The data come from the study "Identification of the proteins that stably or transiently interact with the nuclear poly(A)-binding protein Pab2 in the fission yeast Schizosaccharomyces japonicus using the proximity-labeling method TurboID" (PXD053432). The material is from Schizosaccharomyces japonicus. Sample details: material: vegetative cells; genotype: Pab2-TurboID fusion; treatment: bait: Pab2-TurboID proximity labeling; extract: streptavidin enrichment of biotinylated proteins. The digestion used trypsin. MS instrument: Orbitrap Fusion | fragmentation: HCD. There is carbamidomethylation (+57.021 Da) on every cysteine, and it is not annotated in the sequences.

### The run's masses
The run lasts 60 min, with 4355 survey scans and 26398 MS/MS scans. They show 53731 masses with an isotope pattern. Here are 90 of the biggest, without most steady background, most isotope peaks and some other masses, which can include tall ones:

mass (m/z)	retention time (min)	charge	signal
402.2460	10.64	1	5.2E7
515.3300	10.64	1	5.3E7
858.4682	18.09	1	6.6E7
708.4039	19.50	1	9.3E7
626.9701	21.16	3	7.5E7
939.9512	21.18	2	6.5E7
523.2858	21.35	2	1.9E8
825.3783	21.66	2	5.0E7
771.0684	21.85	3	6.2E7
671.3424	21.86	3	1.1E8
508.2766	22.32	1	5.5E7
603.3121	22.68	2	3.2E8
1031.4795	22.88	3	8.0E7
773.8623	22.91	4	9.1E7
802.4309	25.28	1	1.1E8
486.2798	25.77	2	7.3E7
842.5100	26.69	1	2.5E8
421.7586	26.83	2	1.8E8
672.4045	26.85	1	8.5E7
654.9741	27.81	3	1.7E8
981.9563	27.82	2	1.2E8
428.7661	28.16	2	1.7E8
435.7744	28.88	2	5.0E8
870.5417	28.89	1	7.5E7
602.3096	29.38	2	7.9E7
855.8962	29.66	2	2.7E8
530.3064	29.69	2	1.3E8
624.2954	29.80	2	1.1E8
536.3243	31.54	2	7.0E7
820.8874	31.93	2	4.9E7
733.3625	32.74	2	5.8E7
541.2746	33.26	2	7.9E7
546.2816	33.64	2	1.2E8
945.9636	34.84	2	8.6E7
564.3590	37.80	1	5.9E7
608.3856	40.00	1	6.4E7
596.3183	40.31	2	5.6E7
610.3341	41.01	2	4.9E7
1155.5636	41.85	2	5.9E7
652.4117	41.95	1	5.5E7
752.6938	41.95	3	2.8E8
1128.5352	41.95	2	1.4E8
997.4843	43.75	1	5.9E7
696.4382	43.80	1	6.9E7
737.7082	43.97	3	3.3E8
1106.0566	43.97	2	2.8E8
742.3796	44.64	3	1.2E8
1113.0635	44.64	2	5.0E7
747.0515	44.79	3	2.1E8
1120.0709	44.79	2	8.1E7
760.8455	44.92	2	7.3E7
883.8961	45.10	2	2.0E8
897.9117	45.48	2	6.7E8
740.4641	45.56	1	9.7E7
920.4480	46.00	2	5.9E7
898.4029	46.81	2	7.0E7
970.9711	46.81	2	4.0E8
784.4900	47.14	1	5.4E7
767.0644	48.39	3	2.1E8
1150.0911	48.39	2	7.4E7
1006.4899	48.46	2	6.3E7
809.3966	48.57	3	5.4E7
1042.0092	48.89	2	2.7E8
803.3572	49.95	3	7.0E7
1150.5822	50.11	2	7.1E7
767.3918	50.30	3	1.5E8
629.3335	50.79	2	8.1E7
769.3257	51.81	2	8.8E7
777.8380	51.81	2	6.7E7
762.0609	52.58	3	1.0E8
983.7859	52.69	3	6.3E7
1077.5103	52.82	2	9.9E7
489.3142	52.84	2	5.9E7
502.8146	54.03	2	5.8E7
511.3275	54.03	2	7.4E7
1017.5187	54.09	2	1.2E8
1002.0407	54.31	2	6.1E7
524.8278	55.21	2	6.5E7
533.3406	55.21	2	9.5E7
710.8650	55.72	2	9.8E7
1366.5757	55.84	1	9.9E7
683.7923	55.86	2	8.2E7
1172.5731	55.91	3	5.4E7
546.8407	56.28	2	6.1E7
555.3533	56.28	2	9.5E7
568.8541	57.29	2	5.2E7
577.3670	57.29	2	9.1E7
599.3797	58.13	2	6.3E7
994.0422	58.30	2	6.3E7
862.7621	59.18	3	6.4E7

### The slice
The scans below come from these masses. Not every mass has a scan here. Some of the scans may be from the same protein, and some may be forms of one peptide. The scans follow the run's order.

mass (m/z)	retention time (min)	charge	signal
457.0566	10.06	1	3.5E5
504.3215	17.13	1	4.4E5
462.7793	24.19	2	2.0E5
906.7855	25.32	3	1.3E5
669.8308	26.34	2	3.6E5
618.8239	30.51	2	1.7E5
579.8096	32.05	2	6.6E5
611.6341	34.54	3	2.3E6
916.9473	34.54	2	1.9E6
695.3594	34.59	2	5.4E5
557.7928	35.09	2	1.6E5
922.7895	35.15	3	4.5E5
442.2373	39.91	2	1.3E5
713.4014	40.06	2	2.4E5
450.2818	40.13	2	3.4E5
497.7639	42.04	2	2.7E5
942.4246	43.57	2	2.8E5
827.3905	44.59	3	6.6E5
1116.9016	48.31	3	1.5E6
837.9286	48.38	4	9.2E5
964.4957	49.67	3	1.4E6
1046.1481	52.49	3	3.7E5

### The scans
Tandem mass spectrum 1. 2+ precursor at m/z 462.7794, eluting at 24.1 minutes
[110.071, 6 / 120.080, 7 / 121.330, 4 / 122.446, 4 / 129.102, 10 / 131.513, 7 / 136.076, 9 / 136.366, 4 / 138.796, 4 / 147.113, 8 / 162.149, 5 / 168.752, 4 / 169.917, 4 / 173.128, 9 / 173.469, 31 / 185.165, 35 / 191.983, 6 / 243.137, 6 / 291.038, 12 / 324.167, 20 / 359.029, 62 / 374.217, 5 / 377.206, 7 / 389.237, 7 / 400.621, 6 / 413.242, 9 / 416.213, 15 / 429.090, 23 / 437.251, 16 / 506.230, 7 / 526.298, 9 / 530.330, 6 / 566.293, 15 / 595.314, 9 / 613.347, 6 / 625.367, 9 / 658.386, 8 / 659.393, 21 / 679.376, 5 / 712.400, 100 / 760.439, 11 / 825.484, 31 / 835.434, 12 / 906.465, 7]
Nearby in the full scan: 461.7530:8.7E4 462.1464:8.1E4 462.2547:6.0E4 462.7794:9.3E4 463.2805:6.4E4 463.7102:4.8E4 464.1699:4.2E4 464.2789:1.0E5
Explained peaks:
147.113: y1
389.237: y3
526.298: y4
625.367: y5
712.400: y6
825.484: y7
413.242: y7 2+
129.102: y1-H2O
760.439: b7-H2O
185.165: a2
324.167: internal SVH
437.251: internal LSVH
110.071: immonium H
Ranking:
- VLSVHIEK, 99%

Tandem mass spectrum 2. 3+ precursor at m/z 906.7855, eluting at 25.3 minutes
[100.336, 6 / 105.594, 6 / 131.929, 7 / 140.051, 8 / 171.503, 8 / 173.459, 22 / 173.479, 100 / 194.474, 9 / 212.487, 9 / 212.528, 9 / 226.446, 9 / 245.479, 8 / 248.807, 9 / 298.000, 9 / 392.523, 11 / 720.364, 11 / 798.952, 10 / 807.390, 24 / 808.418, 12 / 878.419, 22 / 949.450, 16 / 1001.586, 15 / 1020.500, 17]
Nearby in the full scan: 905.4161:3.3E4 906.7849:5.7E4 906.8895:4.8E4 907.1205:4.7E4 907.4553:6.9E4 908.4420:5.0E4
Explained peaks:
720.364: y8
807.390: y9
878.419: y10
949.450: y11
1020.500: y12
808.418: b8-H2O
Ranking:
- VSKPAEDVPVSATGTSTAAAASN[Deamidated]GASTAAK, 50%

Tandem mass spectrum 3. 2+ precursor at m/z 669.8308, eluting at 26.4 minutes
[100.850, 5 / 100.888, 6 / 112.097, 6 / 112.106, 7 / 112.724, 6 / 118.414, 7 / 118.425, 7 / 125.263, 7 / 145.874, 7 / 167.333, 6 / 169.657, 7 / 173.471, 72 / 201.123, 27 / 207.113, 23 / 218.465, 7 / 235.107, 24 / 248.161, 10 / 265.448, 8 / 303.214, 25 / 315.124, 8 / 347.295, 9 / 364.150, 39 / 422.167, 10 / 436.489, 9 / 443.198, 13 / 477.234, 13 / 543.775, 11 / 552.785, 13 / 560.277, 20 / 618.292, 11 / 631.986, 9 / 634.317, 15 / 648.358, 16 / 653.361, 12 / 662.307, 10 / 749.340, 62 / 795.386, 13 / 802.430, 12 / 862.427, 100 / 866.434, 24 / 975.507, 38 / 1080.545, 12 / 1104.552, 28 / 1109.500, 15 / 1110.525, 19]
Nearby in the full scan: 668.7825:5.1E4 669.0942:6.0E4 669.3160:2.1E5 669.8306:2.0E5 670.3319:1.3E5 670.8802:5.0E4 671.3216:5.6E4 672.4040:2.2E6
Explained peaks:
303.214: y2
662.307: y5
749.340: y6
862.427: y7
975.507: y8
1104.552: y9
552.785: y9 2+
634.317: y10 2+
235.107: b2
364.150: b3
477.234: b4
543.775: y9-H2O 2+
207.113: a2
201.123: internal LS
Ranking:
- AYEILSDEDKR, 99%

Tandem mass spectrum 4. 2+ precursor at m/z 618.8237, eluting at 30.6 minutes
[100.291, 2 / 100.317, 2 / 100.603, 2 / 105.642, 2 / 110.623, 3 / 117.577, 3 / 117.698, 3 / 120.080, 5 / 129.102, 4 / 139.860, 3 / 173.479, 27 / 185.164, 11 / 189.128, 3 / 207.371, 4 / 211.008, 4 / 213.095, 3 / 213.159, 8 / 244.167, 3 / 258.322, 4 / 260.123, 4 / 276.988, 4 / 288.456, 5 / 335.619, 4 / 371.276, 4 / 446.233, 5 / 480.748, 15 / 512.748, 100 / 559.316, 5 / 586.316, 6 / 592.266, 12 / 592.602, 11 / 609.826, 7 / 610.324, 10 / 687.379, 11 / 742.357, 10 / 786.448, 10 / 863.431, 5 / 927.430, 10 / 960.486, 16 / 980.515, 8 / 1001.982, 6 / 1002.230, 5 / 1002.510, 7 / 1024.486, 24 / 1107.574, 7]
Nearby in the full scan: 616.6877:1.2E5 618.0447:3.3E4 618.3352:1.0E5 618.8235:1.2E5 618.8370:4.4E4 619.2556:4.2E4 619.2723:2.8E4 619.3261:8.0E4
Explained peaks:
742.357: y6
927.430: y8
1024.486: y9
512.748: y9 2+
213.159: b2
863.431: y8-CH4SO
960.486: y9-CH4SO
480.748: y9-CH4SO 2+
185.164: a2
609.826: precursor-H2O 2+
Ranking:
- VIPGQGM[Oxidation]LSYR, 40%

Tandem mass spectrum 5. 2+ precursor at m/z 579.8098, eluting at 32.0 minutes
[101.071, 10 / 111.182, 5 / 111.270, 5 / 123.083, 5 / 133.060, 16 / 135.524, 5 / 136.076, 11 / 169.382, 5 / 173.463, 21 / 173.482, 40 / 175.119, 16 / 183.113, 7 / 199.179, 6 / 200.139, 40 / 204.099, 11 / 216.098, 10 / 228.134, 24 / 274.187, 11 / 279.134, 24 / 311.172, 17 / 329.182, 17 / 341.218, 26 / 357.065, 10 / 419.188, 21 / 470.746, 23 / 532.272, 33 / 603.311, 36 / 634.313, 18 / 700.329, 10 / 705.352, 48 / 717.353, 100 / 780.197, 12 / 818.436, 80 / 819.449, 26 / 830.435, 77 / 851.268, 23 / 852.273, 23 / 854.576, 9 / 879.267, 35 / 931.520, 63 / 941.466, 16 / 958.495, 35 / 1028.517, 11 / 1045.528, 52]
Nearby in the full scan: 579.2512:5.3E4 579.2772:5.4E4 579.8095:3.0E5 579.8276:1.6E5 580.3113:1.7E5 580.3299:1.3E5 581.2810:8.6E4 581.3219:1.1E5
Explained peaks:
175.119: y1
419.188: y3
532.272: y4
603.311: y5
717.353: y6
830.435: y7
958.495: y8
1045.528: y9
329.182: b3
700.329: y6-NH3
941.466: y8-NH3
470.746: y8-H2O 2+
183.113: b2-H2O
311.172: b3-H2O
216.098: internal SQ
101.071: immonium Q
Ranking:
- ISQLNALEDR, 99%
Likely also present: NIIIATGSDVR, charge 2, m/z 579.83; its peaks: b2 228.134, y2 274.187, b3 341.218, y6 634.313, y7 705.352, y8 818.436, y9 931.520

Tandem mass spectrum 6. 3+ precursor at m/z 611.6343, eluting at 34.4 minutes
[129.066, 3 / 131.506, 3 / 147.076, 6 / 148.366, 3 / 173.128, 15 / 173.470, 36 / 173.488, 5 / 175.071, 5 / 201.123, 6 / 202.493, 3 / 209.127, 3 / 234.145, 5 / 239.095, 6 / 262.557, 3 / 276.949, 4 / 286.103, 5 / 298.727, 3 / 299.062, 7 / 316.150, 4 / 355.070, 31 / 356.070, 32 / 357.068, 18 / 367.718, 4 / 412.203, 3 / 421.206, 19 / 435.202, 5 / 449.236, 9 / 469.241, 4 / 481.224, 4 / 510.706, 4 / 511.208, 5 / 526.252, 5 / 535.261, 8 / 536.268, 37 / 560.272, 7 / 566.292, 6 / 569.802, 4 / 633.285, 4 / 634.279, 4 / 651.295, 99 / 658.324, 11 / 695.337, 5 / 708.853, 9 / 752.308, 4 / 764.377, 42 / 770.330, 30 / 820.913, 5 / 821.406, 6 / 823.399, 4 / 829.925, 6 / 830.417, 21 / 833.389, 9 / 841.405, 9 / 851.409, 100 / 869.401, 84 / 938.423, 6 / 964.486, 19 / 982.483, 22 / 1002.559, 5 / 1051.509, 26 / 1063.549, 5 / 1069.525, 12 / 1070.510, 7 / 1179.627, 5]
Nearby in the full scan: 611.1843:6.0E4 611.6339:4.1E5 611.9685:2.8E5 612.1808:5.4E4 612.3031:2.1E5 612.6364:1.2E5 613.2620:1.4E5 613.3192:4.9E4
Explained peaks:
234.145: y2
449.236: y4
536.268: y5
651.295: y6
764.377: y7
851.409: y8
964.486: y9
658.324: y12 2+
708.853: y13 2+
175.071: b2
770.330: b7
869.401: b8
435.202: b8 2+
982.483: b9
1069.525: b10
535.261: b10 2+
633.285: y6-H2O
820.913: y15-H2O 2+
821.406: y15-NH3 2+
286.103: b3-H2O
1051.509: b10-H2O
526.252: b10-H2O 2+
147.076: a2
841.405: a8
173.128: internal IS-CO
201.123: internal IS
316.150: internal SLD
Ranking:
- SSELTHDVISLDSSQSK, 99%

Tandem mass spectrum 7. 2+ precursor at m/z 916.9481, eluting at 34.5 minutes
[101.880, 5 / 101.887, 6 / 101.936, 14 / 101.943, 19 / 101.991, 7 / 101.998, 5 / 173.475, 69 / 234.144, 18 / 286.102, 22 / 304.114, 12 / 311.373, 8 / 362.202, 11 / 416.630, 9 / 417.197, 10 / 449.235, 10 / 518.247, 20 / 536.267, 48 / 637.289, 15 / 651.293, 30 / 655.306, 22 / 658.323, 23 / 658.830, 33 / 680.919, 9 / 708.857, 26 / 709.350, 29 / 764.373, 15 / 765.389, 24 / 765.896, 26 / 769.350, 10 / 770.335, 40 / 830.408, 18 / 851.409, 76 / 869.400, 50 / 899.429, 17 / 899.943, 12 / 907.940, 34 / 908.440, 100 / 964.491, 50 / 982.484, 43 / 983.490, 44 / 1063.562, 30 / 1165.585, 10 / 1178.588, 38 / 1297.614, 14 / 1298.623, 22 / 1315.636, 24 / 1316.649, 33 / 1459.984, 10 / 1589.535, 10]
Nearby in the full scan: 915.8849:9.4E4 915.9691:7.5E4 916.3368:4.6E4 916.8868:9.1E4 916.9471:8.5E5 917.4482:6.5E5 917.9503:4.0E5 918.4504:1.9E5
The same neutral mass as scan 6, in a different charge state and at about the same time. Recurring here: that scan's y4, y5, y6, y7, y8, y9, y12 2+ and y13 2+.
Explained peaks:
234.144: y2
362.202: y3
449.235: y4
536.267: y5
651.293: y6
764.373: y7
851.409: y8
964.491: y9
1063.562: y10
1178.588: y11
1315.636: y12
658.323: y12 2+
708.857: y13 2+
765.389: y14 2+
304.114: b3
417.197: b4
518.247: b5
655.306: b6
770.335: b7
869.400: b8
982.484: b9
1297.614: b12
1298.623: y12-NH3
286.102: b3-H2O
637.289: b6-H2O
907.940: precursor-H2O 2+
908.440: precursor-NH3 2+
658.830: y12 2+ iso1
765.896: y14 2+ iso1
983.490: b9 iso1
1316.649: y12 iso1
Ranking:
- SSELTHDVISLDSSQSK, 99%

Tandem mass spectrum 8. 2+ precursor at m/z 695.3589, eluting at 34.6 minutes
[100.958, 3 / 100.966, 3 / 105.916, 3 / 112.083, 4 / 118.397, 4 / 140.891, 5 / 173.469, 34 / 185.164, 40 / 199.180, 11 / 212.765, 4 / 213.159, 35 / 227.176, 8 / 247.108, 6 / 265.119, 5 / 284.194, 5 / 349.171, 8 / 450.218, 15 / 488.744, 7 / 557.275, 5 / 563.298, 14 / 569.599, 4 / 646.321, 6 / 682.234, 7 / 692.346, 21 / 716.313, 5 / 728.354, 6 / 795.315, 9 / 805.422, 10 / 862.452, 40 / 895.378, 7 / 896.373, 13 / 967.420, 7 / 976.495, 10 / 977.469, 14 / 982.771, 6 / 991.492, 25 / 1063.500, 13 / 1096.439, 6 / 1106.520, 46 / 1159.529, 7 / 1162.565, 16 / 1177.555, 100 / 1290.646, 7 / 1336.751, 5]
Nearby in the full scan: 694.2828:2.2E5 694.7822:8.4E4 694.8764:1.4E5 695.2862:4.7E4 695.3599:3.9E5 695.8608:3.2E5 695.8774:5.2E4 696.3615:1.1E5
Explained peaks:
349.171: y3
450.218: y4
563.298: y5
692.346: y6
805.422: y7
862.452: y8
991.492: y9
1106.520: y10
1177.555: y11
1290.646: y12
213.159: b2
284.194: b3
185.164: a2
Ranking:
- VLADEGIEITSDK, 99%

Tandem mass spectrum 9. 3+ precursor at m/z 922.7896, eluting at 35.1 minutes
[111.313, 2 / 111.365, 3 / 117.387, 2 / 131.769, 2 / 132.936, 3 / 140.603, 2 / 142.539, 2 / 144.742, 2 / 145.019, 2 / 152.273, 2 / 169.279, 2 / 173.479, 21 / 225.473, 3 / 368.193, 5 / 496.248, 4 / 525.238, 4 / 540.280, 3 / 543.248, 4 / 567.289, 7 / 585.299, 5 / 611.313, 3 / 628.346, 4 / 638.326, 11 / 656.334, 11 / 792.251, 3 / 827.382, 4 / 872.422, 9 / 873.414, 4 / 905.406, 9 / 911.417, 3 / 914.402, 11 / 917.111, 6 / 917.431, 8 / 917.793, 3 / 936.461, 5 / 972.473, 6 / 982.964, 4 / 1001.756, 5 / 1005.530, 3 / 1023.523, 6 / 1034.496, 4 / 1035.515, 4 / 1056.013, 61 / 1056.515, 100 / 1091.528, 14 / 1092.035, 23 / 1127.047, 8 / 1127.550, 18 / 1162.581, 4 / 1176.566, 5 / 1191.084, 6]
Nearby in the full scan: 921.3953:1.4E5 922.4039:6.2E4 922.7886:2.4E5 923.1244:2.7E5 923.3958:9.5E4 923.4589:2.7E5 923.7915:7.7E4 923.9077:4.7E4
Explained peaks:
1034.496: y9
1176.566: y11
872.422: y18 2+
936.461: y20 2+
1056.013: y23 2+
1091.528: y24 2+
1127.047: y25 2+
1162.581: y26 2+
1191.084: y27 2+
585.299: b8
656.334: b9
1023.523: b14
368.193: b5-H2O
496.248: b7-H2O
567.289: b8-H2O
638.326: b9-H2O
1005.530: b14-H2O
917.111: precursor-NH3 3+
1056.515: y23 2+ iso1
1092.035: y24 2+ iso1
1127.550: y25 2+ iso1
Ranking:
- IGSGAGAAAPAAGAPAAAAGEAAAEETKEEAK, 90%

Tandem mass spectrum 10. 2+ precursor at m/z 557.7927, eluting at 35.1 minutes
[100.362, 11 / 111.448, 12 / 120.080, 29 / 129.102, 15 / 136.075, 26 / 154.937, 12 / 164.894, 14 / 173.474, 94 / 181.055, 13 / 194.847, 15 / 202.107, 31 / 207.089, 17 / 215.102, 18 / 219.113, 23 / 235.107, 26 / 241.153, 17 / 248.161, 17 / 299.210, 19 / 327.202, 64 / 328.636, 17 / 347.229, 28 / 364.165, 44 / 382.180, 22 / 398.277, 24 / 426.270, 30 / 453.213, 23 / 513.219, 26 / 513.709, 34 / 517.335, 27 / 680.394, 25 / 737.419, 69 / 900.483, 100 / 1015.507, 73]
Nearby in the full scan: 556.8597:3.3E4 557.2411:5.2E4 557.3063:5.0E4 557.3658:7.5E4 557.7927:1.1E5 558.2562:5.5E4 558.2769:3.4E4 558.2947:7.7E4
Explained peaks:
248.161: y2
347.229: y3
517.335: y5
680.394: y6
737.419: y7
900.483: y8
1015.507: y9
215.102: b2
129.102: y1-H2O
136.075: immonium Y
Ranking:
- VDYGYGLVTK, 99%

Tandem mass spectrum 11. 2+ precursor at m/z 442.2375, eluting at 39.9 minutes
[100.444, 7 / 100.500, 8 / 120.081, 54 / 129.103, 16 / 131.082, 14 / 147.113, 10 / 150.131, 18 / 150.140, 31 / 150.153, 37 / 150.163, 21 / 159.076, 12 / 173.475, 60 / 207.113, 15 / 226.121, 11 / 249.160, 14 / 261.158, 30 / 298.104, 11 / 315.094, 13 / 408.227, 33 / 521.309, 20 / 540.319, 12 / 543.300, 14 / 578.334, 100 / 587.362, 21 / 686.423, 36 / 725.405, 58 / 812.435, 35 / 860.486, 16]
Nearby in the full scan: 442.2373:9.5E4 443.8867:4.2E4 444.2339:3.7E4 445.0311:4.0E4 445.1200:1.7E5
Explained peaks:
147.113: y1
261.158: y2
408.227: y3
521.309: y4
578.334: y5
725.405: y6
812.435: y7
159.076: b2
129.103: y1-H2O
131.082: a2
120.081: immonium F
Ranking:
- ASFGLFNK, 99%

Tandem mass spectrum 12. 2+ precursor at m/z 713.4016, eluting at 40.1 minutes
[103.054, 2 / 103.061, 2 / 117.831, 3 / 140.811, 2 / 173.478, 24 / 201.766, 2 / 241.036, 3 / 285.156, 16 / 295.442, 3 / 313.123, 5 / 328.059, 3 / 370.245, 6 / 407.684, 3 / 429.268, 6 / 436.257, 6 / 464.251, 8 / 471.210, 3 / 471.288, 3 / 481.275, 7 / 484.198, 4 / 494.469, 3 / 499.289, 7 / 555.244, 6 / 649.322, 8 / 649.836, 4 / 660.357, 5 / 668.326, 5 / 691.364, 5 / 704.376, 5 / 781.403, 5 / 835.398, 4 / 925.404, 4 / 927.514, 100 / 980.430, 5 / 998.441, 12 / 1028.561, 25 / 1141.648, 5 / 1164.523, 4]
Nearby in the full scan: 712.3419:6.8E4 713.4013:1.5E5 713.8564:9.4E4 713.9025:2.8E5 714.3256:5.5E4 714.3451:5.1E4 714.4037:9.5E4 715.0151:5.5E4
Explained peaks:
927.514: y8
1028.561: y9
1141.648: y10
285.156: b3
499.289: b5
481.275: b5-H2O
555.244: internal PEQEA
668.326: internal PEQEAL
Ranking:
- LGNLTPEQEALLK, 90%

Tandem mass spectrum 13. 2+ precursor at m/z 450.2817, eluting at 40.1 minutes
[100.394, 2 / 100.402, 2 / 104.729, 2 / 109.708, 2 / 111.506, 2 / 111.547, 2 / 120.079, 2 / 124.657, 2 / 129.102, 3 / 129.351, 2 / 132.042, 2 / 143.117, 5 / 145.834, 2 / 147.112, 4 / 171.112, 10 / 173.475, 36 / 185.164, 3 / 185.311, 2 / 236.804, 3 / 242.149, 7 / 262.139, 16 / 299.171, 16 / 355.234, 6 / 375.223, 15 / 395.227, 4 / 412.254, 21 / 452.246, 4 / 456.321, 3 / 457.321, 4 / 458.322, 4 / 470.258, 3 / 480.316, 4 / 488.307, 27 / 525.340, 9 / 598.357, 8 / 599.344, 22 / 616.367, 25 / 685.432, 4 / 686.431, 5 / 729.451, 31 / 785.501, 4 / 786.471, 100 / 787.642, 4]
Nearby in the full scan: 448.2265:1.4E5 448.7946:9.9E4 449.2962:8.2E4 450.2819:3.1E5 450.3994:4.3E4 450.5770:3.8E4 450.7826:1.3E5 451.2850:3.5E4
Explained peaks:
147.112: y1
262.139: y2
375.223: y3
488.307: y4
616.367: y5
729.451: y6
786.471: y7
171.112: b2
412.254: b4
525.340: b5
129.102: y1-H2O
598.357: y5-H2O
599.344: y5-NH3
395.227: b4-NH3
143.117: a2
242.149: internal LQ
299.171: internal GLQ
355.234: internal LQL
470.258: internal QLID
Ranking:
- LGLQLIDK, 99%

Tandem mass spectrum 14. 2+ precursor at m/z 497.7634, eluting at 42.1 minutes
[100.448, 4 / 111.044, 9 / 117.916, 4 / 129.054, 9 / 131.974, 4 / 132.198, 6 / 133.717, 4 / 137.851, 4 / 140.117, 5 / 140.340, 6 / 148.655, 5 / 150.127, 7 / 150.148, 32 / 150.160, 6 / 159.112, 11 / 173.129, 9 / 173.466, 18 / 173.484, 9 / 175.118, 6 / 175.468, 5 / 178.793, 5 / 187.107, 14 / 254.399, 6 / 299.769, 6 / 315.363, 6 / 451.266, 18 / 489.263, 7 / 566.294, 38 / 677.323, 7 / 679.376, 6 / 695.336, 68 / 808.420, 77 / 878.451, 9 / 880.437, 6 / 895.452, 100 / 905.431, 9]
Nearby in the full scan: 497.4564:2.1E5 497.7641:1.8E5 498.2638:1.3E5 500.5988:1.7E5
Explained peaks:
175.118: y1
451.266: y3
566.294: y4
695.336: y5
808.420: y6
895.452: y7
187.107: b2
677.323: y5-H2O
159.112: a2
Ranking:
- VSLEDLYR, 99%

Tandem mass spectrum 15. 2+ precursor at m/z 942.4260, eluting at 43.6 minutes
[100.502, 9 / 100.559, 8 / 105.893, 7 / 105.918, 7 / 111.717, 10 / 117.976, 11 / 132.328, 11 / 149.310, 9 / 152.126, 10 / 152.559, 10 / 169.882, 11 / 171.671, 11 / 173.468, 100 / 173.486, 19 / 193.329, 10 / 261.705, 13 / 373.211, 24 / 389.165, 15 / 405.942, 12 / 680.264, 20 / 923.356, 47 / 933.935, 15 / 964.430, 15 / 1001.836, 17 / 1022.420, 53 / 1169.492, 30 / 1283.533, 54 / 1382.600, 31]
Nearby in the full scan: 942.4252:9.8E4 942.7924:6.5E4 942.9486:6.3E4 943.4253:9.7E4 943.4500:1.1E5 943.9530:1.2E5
Explained peaks:
680.264: y5
923.356: y7
1022.420: y8
1169.492: y9
1283.533: y10
1382.600: y11
389.165: b4
Ranking:
- TTEGIVNFVNEECDTR, 90%

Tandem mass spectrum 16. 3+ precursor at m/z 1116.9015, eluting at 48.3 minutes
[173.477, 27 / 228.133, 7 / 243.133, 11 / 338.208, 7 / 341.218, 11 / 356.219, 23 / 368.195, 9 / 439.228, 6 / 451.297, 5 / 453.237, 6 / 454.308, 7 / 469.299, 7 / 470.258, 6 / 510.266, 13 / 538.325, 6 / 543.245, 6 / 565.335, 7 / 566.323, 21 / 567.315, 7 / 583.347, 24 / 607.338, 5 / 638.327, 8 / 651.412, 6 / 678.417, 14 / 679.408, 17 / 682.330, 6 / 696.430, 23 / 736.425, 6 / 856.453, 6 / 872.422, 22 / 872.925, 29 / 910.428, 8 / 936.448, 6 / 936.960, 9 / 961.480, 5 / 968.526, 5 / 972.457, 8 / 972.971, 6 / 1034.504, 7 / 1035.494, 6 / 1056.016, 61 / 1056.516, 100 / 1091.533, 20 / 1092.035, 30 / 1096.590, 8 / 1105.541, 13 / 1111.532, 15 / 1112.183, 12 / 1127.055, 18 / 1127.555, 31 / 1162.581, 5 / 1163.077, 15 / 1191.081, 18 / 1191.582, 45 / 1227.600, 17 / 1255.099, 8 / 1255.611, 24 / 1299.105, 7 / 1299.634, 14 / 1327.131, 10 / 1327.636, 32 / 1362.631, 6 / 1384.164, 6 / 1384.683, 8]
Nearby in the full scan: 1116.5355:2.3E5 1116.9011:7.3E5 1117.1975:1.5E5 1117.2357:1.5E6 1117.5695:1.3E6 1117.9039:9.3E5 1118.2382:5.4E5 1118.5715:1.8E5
Compared with scan 9, this peptide measures about 582.34 Da heavier. Recurring here: scan 9's y9, y18 2+, y20 2+, y23 2+, y24 2+, y25 2+, y26 2+ and y27 2+.
Explained peaks:
1034.504: y9
1105.541: y10
1362.631: y13
872.422: y18 2+
936.448: y20 2+
1056.016: y23 2+
1091.533: y24 2+
1127.055: y25 2+
1162.581: y26 2+
1191.081: y27 2+
1255.099: y29 2+
1327.131: y31 2+
243.133: b2
356.219: b3
469.299: b4
583.347: b5
696.430: b6
968.526: b10
1096.590: b12
338.208: b3-H2O
451.297: b4-H2O
565.335: b5-H2O
566.323: b5-NH3
678.417: b6-H2O
679.408: b6-NH3
736.425: b7-NH3
341.218: internal LLN
368.195: internal PAAGA
439.228: internal PAAAAG
872.925: y18 2+ iso1
1056.516: y23 2+ iso1
1092.035: y24 2+ iso1
1127.555: y25 2+ iso1
1191.582: y27 2+ iso1
1255.611: y29 2+ iso1
Ranking:
- ELLLNIGSGAGAAAPAAGAPAAAAGEAAAEETKEEAK, 90%

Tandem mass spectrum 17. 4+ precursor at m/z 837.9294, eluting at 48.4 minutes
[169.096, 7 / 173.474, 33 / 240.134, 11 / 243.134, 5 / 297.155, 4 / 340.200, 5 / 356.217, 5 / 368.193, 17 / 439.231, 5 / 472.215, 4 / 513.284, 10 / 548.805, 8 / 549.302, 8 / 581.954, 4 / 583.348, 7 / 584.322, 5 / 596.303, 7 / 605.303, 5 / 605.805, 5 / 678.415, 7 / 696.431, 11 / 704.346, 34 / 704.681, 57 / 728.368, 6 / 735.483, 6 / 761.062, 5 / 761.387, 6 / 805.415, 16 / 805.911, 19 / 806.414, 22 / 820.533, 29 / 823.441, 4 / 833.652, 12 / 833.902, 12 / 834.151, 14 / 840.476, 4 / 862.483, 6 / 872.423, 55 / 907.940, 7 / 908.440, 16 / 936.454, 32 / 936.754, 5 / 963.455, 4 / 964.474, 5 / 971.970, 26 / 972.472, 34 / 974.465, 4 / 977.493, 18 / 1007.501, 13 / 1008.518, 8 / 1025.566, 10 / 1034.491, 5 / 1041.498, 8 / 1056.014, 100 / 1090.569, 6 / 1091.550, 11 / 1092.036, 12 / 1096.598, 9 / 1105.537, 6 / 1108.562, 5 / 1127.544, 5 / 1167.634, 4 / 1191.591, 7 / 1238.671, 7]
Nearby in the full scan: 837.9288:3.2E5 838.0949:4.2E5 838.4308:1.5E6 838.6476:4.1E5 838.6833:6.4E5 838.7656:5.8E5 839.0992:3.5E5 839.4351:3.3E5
Same neutral mass as scan 16, at another charge and at about the same time. Shared peaks include scan 16's b5, b6, b12, y9, y10, y18 2+, y20 2+ and y23 2+.
Explained peaks:
963.455: y8
1034.491: y9
1105.537: y10
872.423: y18 2+
581.954: y18 3+
907.940: y19 2+
936.454: y20 2+
971.970: y21 2+
1007.501: y22 2+
1056.014: y23 2+
704.346: y23 3+
243.134: b2
356.217: b3
583.348: b5
696.431: b6
840.476: b8
1025.566: b11
1096.598: b12
1167.634: b13
1238.671: b14
678.415: b6-H2O
169.096: internal AP
240.134: internal AAP
297.155: internal PAAG
368.193: internal PAAGA
439.231: internal PAAAAG
704.681: y23 3+ iso1
972.472: y21 2+ iso1
Ranking:
- ELLLNIGSGAGAAAPAAGAPAAAAGEAAAEETKEEAK, 90%

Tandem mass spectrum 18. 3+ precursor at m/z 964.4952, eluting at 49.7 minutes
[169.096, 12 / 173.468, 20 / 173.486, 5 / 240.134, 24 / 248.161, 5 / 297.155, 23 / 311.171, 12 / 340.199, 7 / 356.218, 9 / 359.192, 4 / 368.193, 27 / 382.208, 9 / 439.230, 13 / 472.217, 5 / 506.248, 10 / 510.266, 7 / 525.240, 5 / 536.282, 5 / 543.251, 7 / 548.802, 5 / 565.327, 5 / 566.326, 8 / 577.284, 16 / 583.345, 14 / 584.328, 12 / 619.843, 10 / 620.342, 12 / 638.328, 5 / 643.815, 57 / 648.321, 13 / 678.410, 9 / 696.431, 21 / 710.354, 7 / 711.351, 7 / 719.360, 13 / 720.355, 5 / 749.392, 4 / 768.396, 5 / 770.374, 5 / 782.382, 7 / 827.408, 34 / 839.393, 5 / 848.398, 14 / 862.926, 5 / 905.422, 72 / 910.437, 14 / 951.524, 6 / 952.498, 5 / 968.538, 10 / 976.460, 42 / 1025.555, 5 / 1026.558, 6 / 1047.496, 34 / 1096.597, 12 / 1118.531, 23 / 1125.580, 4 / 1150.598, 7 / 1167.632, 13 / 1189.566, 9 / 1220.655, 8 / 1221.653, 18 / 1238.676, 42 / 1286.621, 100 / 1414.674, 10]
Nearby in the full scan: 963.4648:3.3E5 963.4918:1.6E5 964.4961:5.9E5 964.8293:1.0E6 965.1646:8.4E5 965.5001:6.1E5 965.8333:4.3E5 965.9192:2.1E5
Compared with scan 16, this peptide measures about 457.22 Da lighter. Recurring here: that scan's b3, b5, b6, b10 and b12. Shifted by that mass, divided by the ion's charge: that scan's y9 to 577.284 (y5 here), y10 to 648.321 (y6 here), y13 to 905.422 (y9 here), y18 2+ to 643.815 (y14 2+ here), y23 2+ to 827.408 (y19 2+ here).
Explained peaks:
248.161: y2
506.248: y4
577.284: y5
648.321: y6
719.360: y7
848.398: y8
905.422: y9
976.460: y10
1047.496: y11
1118.531: y12
1189.566: y13
1286.621: y14
643.815: y14 2+
1414.674: y16
827.408: y19 2+
862.926: y20 2+
356.218: b3
583.345: b5
696.431: b6
968.538: b10
1025.555: b11
1096.597: b12
1167.632: b13
1238.676: b14
359.192: y3-H2O
770.374: y18-NH3 2+
678.410: b6-H2O
951.524: b10-NH3
1150.598: b13-NH3
1220.655: b14-H2O
1221.653: b14-NH3
169.096: internal AP
240.134: internal AAP
297.155: internal PAAG
311.171: internal AAAP
368.193: internal PAAGA
382.208: internal PAAAA
439.230: internal PAAAAG
1026.558: b11 iso1
Ranking:
- ELLLNIGSGAGAAAPAAGAPAAAAGEAAAEETK, 99%

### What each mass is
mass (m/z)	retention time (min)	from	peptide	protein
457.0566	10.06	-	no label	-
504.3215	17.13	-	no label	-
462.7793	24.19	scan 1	VLSVHIEK	mas5
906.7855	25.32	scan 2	VSKPAEDVPVSATGTSTAAAASN[Deamidated]GASTAAK (uncertain)	not3, if the peptide is right
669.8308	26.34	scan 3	AYEILSDEDKR	mas5
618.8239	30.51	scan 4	VIPGQGM[Oxidation]LSYR (only a guess)	mas5, if the peptide is right
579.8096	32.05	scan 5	ISQLNALEDR	not3
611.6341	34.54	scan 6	SSELTHDVISLDSSQSK	mpp6
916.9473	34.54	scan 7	SSELTHDVISLDSSQSK	mpp6
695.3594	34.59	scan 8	VLADEGIEITSDK	rpp1a
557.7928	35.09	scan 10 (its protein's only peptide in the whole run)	VDYGYGLVTK	erg11 (rests on one peptide)
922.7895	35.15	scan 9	IGSGAGAAAPAAGAPAAAAGEAAAEETKEEAK	rpp1a
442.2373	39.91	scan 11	ASFGLFNK	mpp6
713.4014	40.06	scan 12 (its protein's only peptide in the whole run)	LGNLTPEQEALLK	csr102 (rests on one peptide)
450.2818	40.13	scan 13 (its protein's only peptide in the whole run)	LGLQLIDK	glo1 (rests on one peptide)
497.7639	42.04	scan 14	VSLEDLYR	mas5
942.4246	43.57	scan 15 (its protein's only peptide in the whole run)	TTEGIVNFVNEECDTR	pdi2 (rests on one peptide)
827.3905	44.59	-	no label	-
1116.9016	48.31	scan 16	ELLLNIGSGAGAAAPAAGAPAAAAGEAAAEETKEEAK	rpp1a
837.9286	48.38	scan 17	ELLLNIGSGAGAAAPAAGAPAAAAGEAAAEETKEEAK	rpp1a
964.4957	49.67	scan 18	ELLLNIGSGAGAAAPAAGAPAAAAGEAAAEETK	rpp1a
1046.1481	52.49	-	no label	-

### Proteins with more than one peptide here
- Scans 1, 3 and 14: 3 peptides of DNAJ domain-containing protein Mas5 (mas5, B6JVM1). These scans cover residues 51-61, 116-123 and 209-216 of its 404 residues. Scan 4 may belong here too.
- Scans 6, 7 and 11: 2 peptides of M-phase phosphoprotein 6 family protein (mpp6, B6JXW9). These scans cover residues 75-82 and 147-163 of its 175 residues.
- Scans 8, 9, 16, 17 and 18: 4 peptides of 60S acidic ribosomal protein Rpp1-1 (rpp1a, B6JXU8). These scans cover residues 14-26 and 57-93 of its 108 residues.